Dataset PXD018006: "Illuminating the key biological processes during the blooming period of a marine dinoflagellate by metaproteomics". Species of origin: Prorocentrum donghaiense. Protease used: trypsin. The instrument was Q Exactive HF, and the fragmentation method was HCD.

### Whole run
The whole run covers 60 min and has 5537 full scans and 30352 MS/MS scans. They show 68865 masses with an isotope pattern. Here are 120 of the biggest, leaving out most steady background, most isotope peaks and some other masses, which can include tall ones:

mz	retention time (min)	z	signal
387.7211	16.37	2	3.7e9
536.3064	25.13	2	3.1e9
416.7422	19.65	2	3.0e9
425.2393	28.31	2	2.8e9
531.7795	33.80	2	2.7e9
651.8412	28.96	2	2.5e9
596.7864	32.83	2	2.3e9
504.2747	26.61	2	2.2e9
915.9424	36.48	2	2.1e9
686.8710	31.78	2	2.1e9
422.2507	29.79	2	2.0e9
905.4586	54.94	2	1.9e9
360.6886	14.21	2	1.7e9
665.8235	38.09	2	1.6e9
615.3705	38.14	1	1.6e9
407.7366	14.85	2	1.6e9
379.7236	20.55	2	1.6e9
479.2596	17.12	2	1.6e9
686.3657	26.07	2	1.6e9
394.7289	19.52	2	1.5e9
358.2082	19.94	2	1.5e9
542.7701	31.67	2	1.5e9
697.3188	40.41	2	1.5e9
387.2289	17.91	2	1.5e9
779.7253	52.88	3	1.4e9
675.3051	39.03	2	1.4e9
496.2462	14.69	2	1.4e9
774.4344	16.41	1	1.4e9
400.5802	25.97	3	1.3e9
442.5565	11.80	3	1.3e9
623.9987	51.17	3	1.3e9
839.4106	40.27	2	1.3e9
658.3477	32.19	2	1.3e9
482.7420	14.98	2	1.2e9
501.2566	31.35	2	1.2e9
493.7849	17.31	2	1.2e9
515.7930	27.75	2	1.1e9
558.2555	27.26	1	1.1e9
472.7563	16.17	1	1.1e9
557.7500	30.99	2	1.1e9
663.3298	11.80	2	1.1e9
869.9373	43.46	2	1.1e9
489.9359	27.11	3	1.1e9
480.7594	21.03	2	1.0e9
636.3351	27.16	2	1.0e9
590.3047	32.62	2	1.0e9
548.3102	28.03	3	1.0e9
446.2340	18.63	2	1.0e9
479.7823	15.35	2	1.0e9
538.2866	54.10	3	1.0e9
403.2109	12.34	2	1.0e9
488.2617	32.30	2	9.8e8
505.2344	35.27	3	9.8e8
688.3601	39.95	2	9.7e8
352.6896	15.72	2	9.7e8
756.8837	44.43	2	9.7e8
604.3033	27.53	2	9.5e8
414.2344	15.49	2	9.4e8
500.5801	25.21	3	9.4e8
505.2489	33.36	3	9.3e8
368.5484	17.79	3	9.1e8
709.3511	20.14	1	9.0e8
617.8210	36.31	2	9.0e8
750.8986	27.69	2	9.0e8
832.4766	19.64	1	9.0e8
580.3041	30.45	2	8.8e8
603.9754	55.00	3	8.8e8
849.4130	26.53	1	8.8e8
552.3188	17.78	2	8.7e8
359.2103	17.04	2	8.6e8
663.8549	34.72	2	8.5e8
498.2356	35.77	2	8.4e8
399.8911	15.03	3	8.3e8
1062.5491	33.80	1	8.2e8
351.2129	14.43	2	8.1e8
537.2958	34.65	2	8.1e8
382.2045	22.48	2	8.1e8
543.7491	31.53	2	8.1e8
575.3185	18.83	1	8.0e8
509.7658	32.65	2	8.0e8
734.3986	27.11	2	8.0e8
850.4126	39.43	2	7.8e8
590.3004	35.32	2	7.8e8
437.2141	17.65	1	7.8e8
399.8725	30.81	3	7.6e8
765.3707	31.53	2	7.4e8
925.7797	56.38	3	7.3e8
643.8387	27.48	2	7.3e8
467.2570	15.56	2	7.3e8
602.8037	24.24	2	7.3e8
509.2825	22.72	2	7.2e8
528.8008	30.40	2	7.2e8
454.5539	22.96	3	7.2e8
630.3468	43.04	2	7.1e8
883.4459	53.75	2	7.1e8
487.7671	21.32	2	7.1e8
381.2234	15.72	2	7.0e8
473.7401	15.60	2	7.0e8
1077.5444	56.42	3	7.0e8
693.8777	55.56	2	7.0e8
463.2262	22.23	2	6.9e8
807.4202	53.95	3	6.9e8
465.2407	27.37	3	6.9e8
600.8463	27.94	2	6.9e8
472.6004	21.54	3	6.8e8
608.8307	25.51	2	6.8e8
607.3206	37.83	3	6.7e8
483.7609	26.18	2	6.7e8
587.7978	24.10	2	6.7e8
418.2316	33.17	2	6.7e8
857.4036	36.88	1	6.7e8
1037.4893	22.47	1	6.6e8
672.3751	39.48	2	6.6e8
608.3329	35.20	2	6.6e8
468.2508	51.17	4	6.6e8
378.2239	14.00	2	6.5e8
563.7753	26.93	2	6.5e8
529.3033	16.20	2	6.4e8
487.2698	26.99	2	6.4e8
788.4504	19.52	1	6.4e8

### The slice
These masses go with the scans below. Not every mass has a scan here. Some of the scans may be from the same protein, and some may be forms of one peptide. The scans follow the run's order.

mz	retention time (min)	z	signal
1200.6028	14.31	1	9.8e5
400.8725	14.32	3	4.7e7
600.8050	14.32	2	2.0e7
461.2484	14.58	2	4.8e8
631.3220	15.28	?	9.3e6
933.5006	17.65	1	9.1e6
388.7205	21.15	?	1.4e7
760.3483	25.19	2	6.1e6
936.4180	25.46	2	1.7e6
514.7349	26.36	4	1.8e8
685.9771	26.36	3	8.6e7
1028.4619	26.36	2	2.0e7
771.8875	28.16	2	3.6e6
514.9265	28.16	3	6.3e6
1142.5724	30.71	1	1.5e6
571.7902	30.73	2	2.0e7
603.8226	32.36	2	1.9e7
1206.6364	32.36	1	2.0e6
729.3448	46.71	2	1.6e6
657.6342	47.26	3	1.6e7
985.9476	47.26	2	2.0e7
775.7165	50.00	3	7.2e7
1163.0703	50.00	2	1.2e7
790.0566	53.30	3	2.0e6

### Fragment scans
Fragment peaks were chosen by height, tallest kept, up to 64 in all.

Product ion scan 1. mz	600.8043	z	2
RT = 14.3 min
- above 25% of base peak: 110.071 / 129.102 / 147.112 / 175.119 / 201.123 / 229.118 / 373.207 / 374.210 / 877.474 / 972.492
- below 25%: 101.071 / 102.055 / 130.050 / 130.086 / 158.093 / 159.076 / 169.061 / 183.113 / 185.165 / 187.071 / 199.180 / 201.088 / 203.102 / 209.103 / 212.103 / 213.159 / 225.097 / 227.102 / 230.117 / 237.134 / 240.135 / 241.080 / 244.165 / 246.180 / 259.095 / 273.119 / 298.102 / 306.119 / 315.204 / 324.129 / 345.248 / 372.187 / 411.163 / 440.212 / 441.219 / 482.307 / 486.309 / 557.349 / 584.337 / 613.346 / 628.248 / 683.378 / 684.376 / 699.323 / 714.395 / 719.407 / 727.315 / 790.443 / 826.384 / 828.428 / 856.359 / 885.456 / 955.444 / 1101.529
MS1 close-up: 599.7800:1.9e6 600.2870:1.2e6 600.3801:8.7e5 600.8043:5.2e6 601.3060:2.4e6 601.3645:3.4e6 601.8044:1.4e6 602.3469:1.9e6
Ion assignments:
147.112 → y1
246.180 → y2
345.248 → y3
482.307 → y4
613.346 → y5
714.395 → y6
885.456 → y8
972.492 → y9
1101.529 → y10
229.118 → b2
856.359 → b8
129.102 → y1-H2O
130.086 → y1-NH3
201.123 → a2
273.119 → GNT internal
102.055 → Imm-E
110.071 → Imm-H
Proposed sequence: VESGNTMHVVK
Certainty: 0.99
From: UV excision repair protein RAD23 (PCOR1329_LOCUS58412, A0ABN9VLR5, Prorocentrum cordatum)

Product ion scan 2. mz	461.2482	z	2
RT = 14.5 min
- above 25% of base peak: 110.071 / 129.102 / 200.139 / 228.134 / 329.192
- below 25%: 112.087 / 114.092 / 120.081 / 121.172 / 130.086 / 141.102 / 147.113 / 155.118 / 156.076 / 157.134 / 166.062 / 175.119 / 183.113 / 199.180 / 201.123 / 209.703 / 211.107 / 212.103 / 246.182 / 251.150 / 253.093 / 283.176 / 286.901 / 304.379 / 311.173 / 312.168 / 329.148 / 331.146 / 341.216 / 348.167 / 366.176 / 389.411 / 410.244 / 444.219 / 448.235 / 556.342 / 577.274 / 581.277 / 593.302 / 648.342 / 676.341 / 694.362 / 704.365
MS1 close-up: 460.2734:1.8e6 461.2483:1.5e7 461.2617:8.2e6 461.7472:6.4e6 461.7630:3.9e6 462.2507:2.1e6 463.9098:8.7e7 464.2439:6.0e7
Ion assignments:
175.119 → y1
329.192 → y3
444.219 → y4
581.277 → y5
694.362 → y6
228.134 → b2
341.216 → b3
593.302 → b5
312.168 → y3-NH3
211.107 → b2-NH3
200.139 → a2
251.150 → IH internal
253.093 → HD internal
366.176 → IHD internal
110.071 → Imm-H
112.087 → Imm-R-NH3
Proposed sequence: NIIHDPGR
Certainty: 0.80
From: Ribosomal protein L2 C-terminal domain-containing protein (PCOR1329_LOCUS60958, A0ABN9VT28, Prorocentrum cordatum), if the peptide is right

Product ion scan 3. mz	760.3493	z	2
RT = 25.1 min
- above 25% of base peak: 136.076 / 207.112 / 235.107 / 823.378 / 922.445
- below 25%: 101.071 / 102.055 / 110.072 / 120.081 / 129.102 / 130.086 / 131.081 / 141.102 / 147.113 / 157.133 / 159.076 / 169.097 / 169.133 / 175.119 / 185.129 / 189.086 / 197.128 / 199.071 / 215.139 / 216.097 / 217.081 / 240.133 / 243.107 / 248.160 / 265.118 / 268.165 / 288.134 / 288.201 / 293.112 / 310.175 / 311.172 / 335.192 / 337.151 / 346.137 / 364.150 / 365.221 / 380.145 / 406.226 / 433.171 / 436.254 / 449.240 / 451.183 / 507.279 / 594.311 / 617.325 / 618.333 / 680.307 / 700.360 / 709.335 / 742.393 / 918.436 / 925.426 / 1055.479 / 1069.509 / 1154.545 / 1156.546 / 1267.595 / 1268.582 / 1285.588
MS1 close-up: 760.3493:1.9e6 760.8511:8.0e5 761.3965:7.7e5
Ion assignments:
147.113 → y1
248.160 → y2
335.192 → y3
406.226 → y4
507.279 → y5
594.311 → y6
709.335 → y7
823.378 → y8
922.445 → y9
1069.509 → y10
1156.546 → y11
1285.588 → y12
235.107 → b2
364.150 → b3
451.183 → b4
129.102 → y1-H2O
130.086 → y1-NH3
346.137 → b3-H2O
433.171 → b4-H2O
207.112 → a2
131.081 → AS-CO internal
159.076 → AS internal
189.086 → ST internal
199.071 → ES-H2O internal
217.081 → ES internal
265.118 → YE-CO internal
293.112 → YE internal
380.145 → YES internal
102.055 → Imm-E
120.081 → Imm-F
136.076 → Imm-Y
Proposed sequence: AYESFVNDSTASTK
Certainty: 0.99
From: Uncharacterized protein (PCOR1329_LOCUS81221, A0ABN9Y4H7, Prorocentrum cordatum)

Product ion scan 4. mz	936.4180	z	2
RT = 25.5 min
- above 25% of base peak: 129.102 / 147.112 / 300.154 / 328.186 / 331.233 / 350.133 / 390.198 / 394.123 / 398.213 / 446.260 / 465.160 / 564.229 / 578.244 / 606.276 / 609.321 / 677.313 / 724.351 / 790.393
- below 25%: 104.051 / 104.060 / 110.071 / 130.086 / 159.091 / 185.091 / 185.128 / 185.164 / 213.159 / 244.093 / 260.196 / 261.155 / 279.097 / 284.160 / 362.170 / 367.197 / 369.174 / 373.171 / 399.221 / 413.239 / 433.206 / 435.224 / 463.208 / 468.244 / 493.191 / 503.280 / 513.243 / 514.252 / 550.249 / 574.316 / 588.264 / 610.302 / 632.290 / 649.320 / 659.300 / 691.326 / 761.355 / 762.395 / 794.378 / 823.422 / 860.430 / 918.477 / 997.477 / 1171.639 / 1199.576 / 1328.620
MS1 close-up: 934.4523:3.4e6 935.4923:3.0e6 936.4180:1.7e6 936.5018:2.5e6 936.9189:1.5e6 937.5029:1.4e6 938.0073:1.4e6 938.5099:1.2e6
Ion assignments:
147.112 → y1
261.155 → y3
398.213 → y4
513.243 → y5
761.355 → y7
860.430 → y8
997.477 → y9
1199.576 → y11
1328.620 → y12
244.093 → b3
129.102 → y1-H2O
130.086 → y1-NH3
110.071 → Imm-H
159.091 → Imm-W
Proposed sequence: GDANWETTHVTFDHGGK
Certainty: 0.90
From: ferredoxin--NADP(+) reductase (PCOR1329_LOCUS22335, A0ABN9RNN4, Prorocentrum cordatum)

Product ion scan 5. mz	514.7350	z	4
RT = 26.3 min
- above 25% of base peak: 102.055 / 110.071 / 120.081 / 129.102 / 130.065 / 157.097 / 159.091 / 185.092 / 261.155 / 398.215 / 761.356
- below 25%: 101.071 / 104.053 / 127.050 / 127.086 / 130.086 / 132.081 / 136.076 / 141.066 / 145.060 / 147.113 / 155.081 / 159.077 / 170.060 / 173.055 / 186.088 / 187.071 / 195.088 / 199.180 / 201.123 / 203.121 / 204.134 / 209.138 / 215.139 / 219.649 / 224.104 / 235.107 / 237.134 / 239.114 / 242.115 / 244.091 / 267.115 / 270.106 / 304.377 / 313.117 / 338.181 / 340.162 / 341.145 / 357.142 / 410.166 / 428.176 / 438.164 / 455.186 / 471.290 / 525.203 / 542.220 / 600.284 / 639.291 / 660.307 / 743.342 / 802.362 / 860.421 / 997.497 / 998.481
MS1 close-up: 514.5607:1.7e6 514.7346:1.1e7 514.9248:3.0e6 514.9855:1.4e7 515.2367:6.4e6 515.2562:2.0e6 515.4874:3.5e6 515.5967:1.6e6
Relative to scan 4, the neutral mass is about 184.09 Da heavier. The peaks in common include that scan's y1, y3, y4, y7 and y8. Moved by the same mass: scan 4's b3 to 428.176 (b5 here).
Ion assignments:
147.113 → y1
204.134 → y2
261.155 → y3
398.215 → y4
660.307 → y6
761.356 → y7
860.421 → y8
600.284 → y11²⁺
185.092 → b2
242.115 → b3
357.142 → b4
428.176 → b5
542.220 → b6
129.102 → y1-H2O
130.086 → y1-NH3
743.342 → y7-H2O
224.104 → b3-H2O
410.166 → b5-H2O
157.097 → a2
127.086 → PG-CO internal
145.060 → GD-CO internal
155.081 → PG internal
159.077 → DA-CO internal
173.055 → GD internal
186.088 → AN internal
187.071 → DA internal
195.088 → HG internal
201.123 → VT internal
209.138 → HV-CO internal
237.134 → HV internal
239.114 → TH internal
244.091 → GDA internal
270.106 → PGD internal
338.181 → THV internal
340.162 → TTH internal
341.145 → PGDA internal
455.186 → PGDAN internal
102.055 → Imm-E
110.071 → Imm-H
120.081 → Imm-F
159.091 → Imm-W
Proposed sequence: SPGDANWETTHVTFDHGGK
Certainty: 0.99
From: ferredoxin--NADP(+) reductase (PCOR1329_LOCUS22335, A0ABN9RNN4, Prorocentrum cordatum)

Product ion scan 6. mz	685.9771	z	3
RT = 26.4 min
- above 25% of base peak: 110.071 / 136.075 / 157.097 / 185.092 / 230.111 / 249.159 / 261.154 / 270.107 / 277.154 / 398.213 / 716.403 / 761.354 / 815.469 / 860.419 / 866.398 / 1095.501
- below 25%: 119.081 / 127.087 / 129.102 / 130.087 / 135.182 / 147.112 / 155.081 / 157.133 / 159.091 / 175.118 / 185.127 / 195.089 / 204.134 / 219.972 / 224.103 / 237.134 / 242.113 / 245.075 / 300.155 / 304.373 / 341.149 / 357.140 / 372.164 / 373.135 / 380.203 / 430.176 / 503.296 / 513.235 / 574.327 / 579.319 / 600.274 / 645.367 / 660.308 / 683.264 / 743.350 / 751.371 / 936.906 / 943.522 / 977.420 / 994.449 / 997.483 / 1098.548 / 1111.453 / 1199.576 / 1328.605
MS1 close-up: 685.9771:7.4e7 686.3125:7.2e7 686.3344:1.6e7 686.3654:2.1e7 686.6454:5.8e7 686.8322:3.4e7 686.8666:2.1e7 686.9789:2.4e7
Same neutral mass as scan 5, at another charge and at about the same time. Shared peaks include that scan's b4, y1, y2, y3, y4, y6, y7 and y8.
Ion assignments:
147.112 → y1
204.134 → y2
261.154 → y3
398.213 → y4
513.235 → y5
660.308 → y6
761.354 → y7
860.419 → y8
997.483 → y9
1199.576 → y11
1328.605 → y12
185.092 → b2
242.113 → b3
357.140 → b4
129.102 → y1-H2O
130.087 → y1-NH3
380.203 → y4-H2O
743.350 → y7-H2O
224.103 → b3-H2O
157.097 → a2
127.087 → PG-CO internal
155.081 → PG internal
195.089 → HG internal
237.134 → HV internal
270.107 → PGD internal
372.164 → ANW internal
110.071 → Imm-H
159.091 → Imm-W
Proposed sequence: SPGDANWETTHVTFDHGGK
Certainty: 0.99
From: ferredoxin--NADP(+) reductase (PCOR1329_LOCUS22335, A0ABN9RNN4, Prorocentrum cordatum)

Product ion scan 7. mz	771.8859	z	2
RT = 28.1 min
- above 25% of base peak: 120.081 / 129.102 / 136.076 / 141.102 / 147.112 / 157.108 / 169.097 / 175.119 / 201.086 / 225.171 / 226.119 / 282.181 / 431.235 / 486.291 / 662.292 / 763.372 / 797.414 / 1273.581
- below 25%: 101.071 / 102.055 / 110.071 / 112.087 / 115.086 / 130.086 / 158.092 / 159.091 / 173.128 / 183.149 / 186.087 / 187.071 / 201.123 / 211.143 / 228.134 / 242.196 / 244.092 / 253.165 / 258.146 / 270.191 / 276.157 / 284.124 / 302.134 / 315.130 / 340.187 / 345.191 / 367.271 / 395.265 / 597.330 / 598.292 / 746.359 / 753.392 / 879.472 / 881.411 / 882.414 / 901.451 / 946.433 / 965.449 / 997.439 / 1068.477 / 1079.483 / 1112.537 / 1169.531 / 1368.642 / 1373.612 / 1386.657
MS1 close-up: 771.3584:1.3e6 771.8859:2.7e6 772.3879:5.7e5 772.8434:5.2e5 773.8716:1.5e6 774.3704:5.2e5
Ion assignments:
175.119 → y1
431.235 → y4
746.359 → y6
946.433 → y8
1273.581 → y11
1386.657 → y12
270.191 → b2
597.330 → b5
797.414 → b7
1112.537 → b9
1368.642 → b12
157.108 → y1-H2O
158.092 → y1-NH3
253.165 → b2-NH3
242.196 → a2
763.372 → parent-NH3²⁺
284.124 → TEA-H2O internal
302.134 → TEA internal
315.130 → ENA internal
102.055 → Imm-E
112.087 → Imm-R-NH3
159.091 → Imm-W
Proposed sequence: RLPTEAEWENAAR
Certainty: 0.99
From: Sulfatase-modifying factor enzyme-like domain-containing protein (PCOR1329_LOCUS58224, A0ABN9VIE0, Prorocentrum cordatum)

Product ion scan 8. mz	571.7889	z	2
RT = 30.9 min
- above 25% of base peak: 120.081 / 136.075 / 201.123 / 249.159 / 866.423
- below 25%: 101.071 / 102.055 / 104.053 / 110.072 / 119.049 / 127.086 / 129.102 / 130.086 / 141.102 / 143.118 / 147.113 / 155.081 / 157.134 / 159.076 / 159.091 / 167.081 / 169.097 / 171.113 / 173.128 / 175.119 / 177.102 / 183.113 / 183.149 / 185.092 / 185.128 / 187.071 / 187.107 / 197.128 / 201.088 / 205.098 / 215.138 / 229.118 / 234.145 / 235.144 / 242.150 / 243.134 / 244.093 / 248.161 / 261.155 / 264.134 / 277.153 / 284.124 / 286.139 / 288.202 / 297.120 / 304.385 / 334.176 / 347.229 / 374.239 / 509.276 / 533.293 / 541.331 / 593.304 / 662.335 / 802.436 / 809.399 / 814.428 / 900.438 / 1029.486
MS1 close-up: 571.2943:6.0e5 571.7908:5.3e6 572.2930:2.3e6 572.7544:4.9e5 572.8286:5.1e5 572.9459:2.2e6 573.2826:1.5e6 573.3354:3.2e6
Ion assignments:
147.113 → y1
248.161 → y2
347.229 → y3
533.293 → y5
662.335 → y6
809.399 → y7
866.423 → y8
1029.486 → y9
277.153 → b2
334.176 → b3
129.102 → y1-H2O
130.086 → y1-NH3
249.159 → a2
159.076 → EG-CO internal
173.128 → VT-CO internal
177.102 → GF-CO internal
183.113 → VT-H2O internal
187.071 → EG internal
201.123 → VT internal
205.098 → GF internal
229.118 → EV internal
286.139 → GEV internal
102.055 → Imm-E
120.081 → Imm-F
136.075 → Imm-Y
Proposed sequence: LYGFEGEVTK
Certainty: 0.99
From: Serine/threonine specific protein phosphatases domain-containing protein (PCOR1329_LOCUS27011, A0ABN9S8S9, Prorocentrum cordatum)

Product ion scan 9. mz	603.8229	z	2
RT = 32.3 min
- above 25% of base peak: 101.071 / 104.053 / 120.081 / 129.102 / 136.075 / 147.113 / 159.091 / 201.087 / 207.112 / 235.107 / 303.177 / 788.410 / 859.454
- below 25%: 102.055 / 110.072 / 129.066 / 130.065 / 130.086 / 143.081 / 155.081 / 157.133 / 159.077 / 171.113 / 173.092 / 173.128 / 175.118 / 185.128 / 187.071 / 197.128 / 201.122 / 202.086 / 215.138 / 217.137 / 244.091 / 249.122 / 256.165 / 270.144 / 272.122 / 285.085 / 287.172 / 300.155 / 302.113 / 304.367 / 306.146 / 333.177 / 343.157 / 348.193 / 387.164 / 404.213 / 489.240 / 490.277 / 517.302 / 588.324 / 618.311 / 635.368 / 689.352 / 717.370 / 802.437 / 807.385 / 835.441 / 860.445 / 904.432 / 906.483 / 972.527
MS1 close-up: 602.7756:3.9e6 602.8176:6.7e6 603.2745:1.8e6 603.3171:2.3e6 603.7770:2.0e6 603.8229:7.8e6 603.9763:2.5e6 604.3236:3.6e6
Ion assignments:
147.113 → y1
333.177 → y3
404.213 → y4
517.302 → y5
588.324 → y6
717.370 → y7
788.410 → y8
859.454 → y9
972.527 → y10
235.107 → b2
348.193 → b3
129.102 → y1-H2O
130.086 → y1-NH3
207.112 → a2
101.071 → AG-CO internal
129.066 → AG internal
143.081 → AA internal
157.133 → AL-CO internal
159.077 → GE-CO internal
173.092 → AE-CO internal
185.128 → AL internal
187.071 → GE internal
201.087 → AE internal
256.165 → ALA internal
272.122 → AAE internal
343.157 → AAEA internal
102.055 → Imm-E
136.075 → Imm-Y
Proposed sequence: YALAAEALAGEK
Certainty: 0.99
From: Uncharacterized protein (PCOR1329_LOCUS34725, A0ABN9T1P5, Prorocentrum cordatum)

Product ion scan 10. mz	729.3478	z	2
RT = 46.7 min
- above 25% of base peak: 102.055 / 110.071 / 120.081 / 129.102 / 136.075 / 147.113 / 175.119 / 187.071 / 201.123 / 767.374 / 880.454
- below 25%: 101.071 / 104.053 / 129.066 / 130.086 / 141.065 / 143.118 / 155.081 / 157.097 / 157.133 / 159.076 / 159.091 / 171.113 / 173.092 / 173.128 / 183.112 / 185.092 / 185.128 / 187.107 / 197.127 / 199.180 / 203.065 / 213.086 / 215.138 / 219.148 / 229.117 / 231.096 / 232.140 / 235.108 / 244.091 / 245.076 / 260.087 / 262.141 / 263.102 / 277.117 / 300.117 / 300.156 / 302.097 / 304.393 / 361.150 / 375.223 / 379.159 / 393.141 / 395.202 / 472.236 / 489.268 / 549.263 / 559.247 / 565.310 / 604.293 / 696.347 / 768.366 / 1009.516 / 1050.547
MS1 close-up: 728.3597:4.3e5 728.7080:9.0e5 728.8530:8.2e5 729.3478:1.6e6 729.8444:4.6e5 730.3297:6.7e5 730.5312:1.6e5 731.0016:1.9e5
Ion assignments:
175.119 → y1
232.140 → y2
395.202 → y3
565.310 → y5
696.347 → y6
767.374 → y7
1009.516 → y9
187.071 → b2
302.097 → b3
159.076 → a2
102.055 → Imm-E
104.053 → Imm-M
120.081 → Imm-F
136.075 → Imm-Y
Proposed sequence: GEDFEIAMAVYGR
Certainty: 0.90
From: CID domain-containing protein (PCOR1329_LOCUS5401, A0ABN9PRU0, Prorocentrum cordatum)

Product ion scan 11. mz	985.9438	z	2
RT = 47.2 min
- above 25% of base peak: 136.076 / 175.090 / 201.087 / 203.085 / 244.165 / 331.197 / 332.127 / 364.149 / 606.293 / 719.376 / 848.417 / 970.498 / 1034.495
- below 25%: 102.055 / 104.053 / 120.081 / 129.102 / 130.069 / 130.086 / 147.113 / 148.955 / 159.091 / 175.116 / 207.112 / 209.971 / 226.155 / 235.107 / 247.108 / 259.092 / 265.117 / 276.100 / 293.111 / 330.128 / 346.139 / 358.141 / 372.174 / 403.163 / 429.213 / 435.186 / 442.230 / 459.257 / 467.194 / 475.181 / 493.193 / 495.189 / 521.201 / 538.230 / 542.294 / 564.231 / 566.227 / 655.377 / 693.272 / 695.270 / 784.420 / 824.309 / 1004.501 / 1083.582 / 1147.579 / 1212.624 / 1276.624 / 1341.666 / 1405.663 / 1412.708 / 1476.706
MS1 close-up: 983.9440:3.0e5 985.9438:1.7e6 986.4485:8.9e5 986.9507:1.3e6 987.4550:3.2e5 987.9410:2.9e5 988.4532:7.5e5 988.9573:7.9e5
Ion assignments:
147.113 → y1
244.165 → y2
331.197 → y3
459.257 → y4
606.293 → y5
719.376 → y6
848.417 → y7
1034.495 → y8
1147.579 → y9
1276.624 → y10
1405.663 → y11
1476.706 → y12
203.085 → b2
332.127 → b3
495.189 → b4
566.227 → b5
695.270 → b6
824.309 → b7
129.102 → y1-H2O
130.086 → y1-NH3
226.155 → y2-H2O
442.230 → y4-NH3
542.294 → y5-CH4SO
655.377 → y6-CH4SO
784.420 → y7-CH4SO
970.498 → y8-CH4SO
1083.582 → y9-CH4SO
1212.624 → y10-CH4SO
1341.666 → y11-CH4SO
1412.708 → y12-CH4SO
175.090 → a2
467.194 → a4
538.230 → a5
201.087 → AE internal
207.112 → YA-CO internal
235.107 → YA internal
259.092 → EE internal
265.117 → EY-CO internal
276.100 → M(ox)Q internal
293.111 → EY internal
330.128 → AEE internal
346.139 → AEY-H2O internal
364.149 → AEY internal
372.174 → EEL internal
429.213 → ELW internal
435.186 → AEYA internal
493.193 → EYAE internal
102.055 → Imm-E
104.053 → Imm-M
136.076 → Imm-Y
159.091 → Imm-W
Proposed sequence: MAEYAEELWELM(ox)QSPK
Certainty: 0.99
From: ferredoxin--NADP(+) reductase (PCOR1329_LOCUS22335, A0ABN9RNN4, Prorocentrum cordatum)

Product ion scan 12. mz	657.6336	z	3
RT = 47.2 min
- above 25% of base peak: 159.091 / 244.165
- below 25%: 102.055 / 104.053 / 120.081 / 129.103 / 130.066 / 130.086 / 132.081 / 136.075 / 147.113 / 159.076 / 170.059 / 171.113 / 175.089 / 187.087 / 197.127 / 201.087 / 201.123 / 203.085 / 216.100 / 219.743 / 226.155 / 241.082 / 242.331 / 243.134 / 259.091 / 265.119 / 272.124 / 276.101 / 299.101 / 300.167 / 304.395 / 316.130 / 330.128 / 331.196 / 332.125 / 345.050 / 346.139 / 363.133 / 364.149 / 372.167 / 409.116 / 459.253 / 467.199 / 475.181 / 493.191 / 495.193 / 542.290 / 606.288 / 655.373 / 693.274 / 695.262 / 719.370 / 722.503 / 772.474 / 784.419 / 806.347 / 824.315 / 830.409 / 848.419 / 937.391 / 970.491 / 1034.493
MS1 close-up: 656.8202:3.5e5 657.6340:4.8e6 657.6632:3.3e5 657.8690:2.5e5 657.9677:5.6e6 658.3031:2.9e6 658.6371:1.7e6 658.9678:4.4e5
The same neutral mass as scan 11, in a different charge state and at about the same time. Shared peaks include scan 11's y1, y2, y3, y4, y5, y6, y7 and y8.
Ion assignments:
147.113 → y1
244.165 → y2
331.196 → y3
459.253 → y4
606.288 → y5
719.370 → y6
848.419 → y7
1034.493 → y8
203.085 → b2
332.125 → b3
495.193 → b4
695.262 → b6
824.315 → b7
937.391 → b8
129.103 → y1-H2O
130.086 → y1-NH3
226.155 → y2-H2O
542.290 → y5-CH4SO
655.373 → y6-CH4SO
784.419 → y7-CH4SO
830.409 → y7-H2O
970.491 → y8-CH4SO
175.089 → a2
201.087 → AE internal
241.082 → EE-H2O internal
243.134 → EL internal
259.091 → EE internal
276.101 → M(ox)Q internal
300.167 → LW internal
316.130 → WE internal
330.128 → AEE internal
346.139 → AEY-H2O internal
363.133 → M(ox)QS internal
364.149 → AEY internal
493.191 → EYAE internal
102.055 → Imm-E
104.053 → Imm-M
136.075 → Imm-Y
159.091 → Imm-W
Proposed sequence: MAEYAEELWELM(ox)QSPK
Certainty: 0.99
From: ferredoxin--NADP(+) reductase (PCOR1329_LOCUS22335, A0ABN9RNN4, Prorocentrum cordatum)

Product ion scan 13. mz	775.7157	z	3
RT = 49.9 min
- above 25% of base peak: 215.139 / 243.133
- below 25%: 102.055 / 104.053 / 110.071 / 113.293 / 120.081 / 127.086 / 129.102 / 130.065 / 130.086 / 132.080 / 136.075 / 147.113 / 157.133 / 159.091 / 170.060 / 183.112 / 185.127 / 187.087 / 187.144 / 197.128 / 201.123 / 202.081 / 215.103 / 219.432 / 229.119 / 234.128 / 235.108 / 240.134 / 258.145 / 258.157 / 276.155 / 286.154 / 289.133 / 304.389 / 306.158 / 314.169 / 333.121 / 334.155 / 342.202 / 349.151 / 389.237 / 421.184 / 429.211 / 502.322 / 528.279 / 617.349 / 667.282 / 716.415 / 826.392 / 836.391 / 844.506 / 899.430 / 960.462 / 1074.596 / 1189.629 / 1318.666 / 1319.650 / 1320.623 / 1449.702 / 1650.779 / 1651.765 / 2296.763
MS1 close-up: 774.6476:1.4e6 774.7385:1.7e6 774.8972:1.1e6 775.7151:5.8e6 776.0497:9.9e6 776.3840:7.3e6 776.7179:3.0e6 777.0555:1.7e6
Ion assignments:
147.113 → y1
276.155 → y2
389.237 → y3
502.322 → y4
617.349 → y5
716.415 → y6
844.506 → y7
1074.596 → y9
1189.629 → y10
1318.666 → y11
1449.702 → y12
1650.779 → y14
899.430 → y15²⁺
243.133 → b2
342.202 → b3
528.279 → b4
129.102 → y1-H2O
130.086 → y1-NH3
258.145 → y2-H2O
215.139 → a2
201.123 → EV-CO internal
202.081 → SN internal
215.103 → VD internal
229.119 → EV internal
235.108 → FS internal
258.157 → VW-CO internal
286.154 → VW internal
306.158 → WF-CO internal
333.121 → SNM internal
334.155 → WF internal
349.151 → FSN internal
421.184 → WFS internal
102.055 → Imm-E
104.053 → Imm-M
120.081 → Imm-F
159.091 → Imm-W
Proposed sequence: LEVWFSNMEDTEKVDLLEK
Certainty: 0.99
From: Uncharacterized protein (PCOR1329_LOCUS56424, A0ABN9VDT8, Prorocentrum cordatum)

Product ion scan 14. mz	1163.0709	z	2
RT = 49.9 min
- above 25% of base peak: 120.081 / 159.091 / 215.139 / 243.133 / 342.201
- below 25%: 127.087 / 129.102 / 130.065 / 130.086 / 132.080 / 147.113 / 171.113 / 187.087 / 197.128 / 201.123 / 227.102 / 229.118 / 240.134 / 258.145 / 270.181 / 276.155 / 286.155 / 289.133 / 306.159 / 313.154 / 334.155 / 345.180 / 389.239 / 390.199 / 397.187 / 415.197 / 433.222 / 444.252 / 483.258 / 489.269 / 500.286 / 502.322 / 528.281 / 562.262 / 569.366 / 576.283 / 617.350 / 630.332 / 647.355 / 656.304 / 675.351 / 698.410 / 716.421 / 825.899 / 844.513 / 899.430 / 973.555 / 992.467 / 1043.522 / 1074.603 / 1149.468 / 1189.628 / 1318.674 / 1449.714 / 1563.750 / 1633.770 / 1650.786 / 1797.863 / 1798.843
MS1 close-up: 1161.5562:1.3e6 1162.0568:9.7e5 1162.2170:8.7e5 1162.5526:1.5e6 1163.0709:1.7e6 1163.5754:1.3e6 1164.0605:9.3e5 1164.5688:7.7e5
The same neutral mass as scan 13, in a different charge state and at about the same time. The peaks in common include that scan's y6, y7, y9, y10, y11, y12, y14 and y15²⁺.
Ion assignments:
147.113 → y1
276.155 → y2
389.239 → y3
502.322 → y4
617.350 → y5
716.421 → y6
844.513 → y7
973.555 → y8
1074.603 → y9
1189.628 → y10
1318.674 → y11
1449.714 → y12
1563.750 → y13
1650.786 → y14
825.899 → y14²⁺
1797.863 → y15
899.430 → y15²⁺
992.467 → y16²⁺
243.133 → b2
342.201 → b3
528.281 → b4
675.351 → b5
129.102 → y1-H2O
130.086 → y1-NH3
258.145 → y2-H2O
698.410 → y6-H2O
1633.770 → y14-NH3
215.139 → a2
500.286 → a4
647.355 → a5
201.123 → EV-CO internal
229.118 → EV internal
286.155 → VW internal
306.159 → WF-CO internal
334.155 → WF internal
397.187 → EVW-H2O internal
415.197 → EVW internal
433.222 → VWF internal
562.262 → EVWF internal
120.081 → Imm-F
159.091 → Imm-W
Proposed sequence: LEVWFSNMEDTEKVDLLEK
Certainty: 0.99
From: Uncharacterized protein (PCOR1329_LOCUS56424, A0ABN9VDT8, Prorocentrum cordatum)

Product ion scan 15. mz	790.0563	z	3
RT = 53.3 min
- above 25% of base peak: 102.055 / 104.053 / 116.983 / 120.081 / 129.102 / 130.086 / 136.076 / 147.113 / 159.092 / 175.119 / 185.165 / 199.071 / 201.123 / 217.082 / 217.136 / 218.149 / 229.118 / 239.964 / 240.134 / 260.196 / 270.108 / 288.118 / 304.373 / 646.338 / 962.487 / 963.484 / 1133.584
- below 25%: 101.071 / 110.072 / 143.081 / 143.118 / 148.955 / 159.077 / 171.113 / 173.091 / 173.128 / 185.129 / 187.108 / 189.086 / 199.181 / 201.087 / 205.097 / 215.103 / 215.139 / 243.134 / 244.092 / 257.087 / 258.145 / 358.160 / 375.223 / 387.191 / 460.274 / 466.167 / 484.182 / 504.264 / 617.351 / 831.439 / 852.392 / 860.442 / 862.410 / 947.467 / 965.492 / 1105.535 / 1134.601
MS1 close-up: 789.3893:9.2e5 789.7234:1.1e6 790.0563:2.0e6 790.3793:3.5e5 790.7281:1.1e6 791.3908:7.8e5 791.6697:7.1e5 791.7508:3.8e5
Ion assignments:
147.113 → y1
218.149 → y2
460.274 → y4
947.467 → y9
1105.535 → y11
217.082 → b2
288.118 → b3
387.191 → b4
129.102 → y1-H2O
130.086 → y1-NH3
201.123 → y2-NH3
199.071 → b2-H2O
270.108 → b3-H2O
189.086 → a2
240.134 → AVS-H2O internal
258.145 → AVS internal
101.071 → Imm-Q
102.055 → Imm-E
120.081 → Imm-F
Proposed sequence: DTAVSLGFEIQTGTDDVASLEAK with an M+1 precursor
Certainty: 0.90
From: WW domain-containing protein (PCOR1329_LOCUS79673, A0ABN9XTH4, Prorocentrum cordatum)

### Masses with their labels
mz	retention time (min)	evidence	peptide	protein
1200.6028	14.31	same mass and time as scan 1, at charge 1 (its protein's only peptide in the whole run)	VESGNTMHVVK	UV excision repair protein RAD23 (A0ABN9VLR5) (rests on one peptide)
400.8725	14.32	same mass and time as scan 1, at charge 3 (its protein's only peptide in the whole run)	VESGNTMHVVK	UV excision repair protein RAD23 (A0ABN9VLR5) (rests on one peptide)
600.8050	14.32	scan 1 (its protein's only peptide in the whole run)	VESGNTMHVVK	UV excision repair protein RAD23 (A0ABN9VLR5) (rests on one peptide)
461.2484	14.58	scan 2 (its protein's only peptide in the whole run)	NIIHDPGR (uncertain)	Ribosomal protein L2 C-terminal domain-containing protein (A0ABN9VT28), if the peptide is right (rests on one peptide)
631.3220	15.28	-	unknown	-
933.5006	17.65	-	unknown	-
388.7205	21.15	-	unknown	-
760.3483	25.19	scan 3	AYESFVNDSTASTK	Uncharacterized protein (A0ABN9Y4H7)
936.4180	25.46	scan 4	GDANWETTHVTFDHGGK	ferredoxin--NADP(+) reductase (A0ABN9RNN4)
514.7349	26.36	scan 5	SPGDANWETTHVTFDHGGK	ferredoxin--NADP(+) reductase (A0ABN9RNN4)
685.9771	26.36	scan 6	SPGDANWETTHVTFDHGGK	ferredoxin--NADP(+) reductase (A0ABN9RNN4)
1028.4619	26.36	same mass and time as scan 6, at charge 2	SPGDANWETTHVTFDHGGK	ferredoxin--NADP(+) reductase (A0ABN9RNN4)
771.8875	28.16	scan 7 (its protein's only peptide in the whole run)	RLPTEAEWENAAR	Sulfatase-modifying factor enzyme-like domain-containing protein (A0ABN9VIE0) (rests on one peptide)
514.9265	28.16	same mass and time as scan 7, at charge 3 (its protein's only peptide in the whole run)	RLPTEAEWENAAR	Sulfatase-modifying factor enzyme-like domain-containing protein (A0ABN9VIE0) (rests on one peptide)
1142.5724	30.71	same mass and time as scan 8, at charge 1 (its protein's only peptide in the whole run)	LYGFEGEVTK	Serine/threonine specific protein phosphatases domain-containing protein (A0ABN9S8S9) (rests on one peptide)
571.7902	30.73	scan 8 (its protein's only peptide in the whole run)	LYGFEGEVTK	Serine/threonine specific protein phosphatases domain-containing protein (A0ABN9S8S9) (rests on one peptide)
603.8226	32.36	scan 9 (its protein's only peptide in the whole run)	YALAAEALAGEK	Uncharacterized protein (A0ABN9T1P5) (rests on one peptide)
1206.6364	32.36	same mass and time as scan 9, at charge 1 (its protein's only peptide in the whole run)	YALAAEALAGEK	Uncharacterized protein (A0ABN9T1P5) (rests on one peptide)
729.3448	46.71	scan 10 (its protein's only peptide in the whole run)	GEDFEIAMAVYGR	CID domain-containing protein (A0ABN9PRU0) (rests on one peptide)
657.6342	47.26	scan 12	MAEYAEELWELM(ox)QSPK	ferredoxin--NADP(+) reductase (A0ABN9RNN4)
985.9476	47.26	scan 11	MAEYAEELWELM(ox)QSPK	ferredoxin--NADP(+) reductase (A0ABN9RNN4)
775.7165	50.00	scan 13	LEVWFSNMEDTEKVDLLEK	Uncharacterized protein (A0ABN9VDT8)
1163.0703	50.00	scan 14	LEVWFSNMEDTEKVDLLEK	Uncharacterized protein (A0ABN9VDT8)
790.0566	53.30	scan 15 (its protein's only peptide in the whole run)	DTAVSLGFEIQTGTDDVASLEAK with an M+1 precursor	WW domain-containing protein (A0ABN9XTH4) (rests on one peptide)

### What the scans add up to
- Scans 4, 5, 6, 11 and 12: 3 peptides of ferredoxin--NADP(+) reductase (PCOR1329_LOCUS22335, A0ABN9RNN4, Prorocentrum cordatum). These scans cover residues 144-162 and 377-392 of its 1612 residues.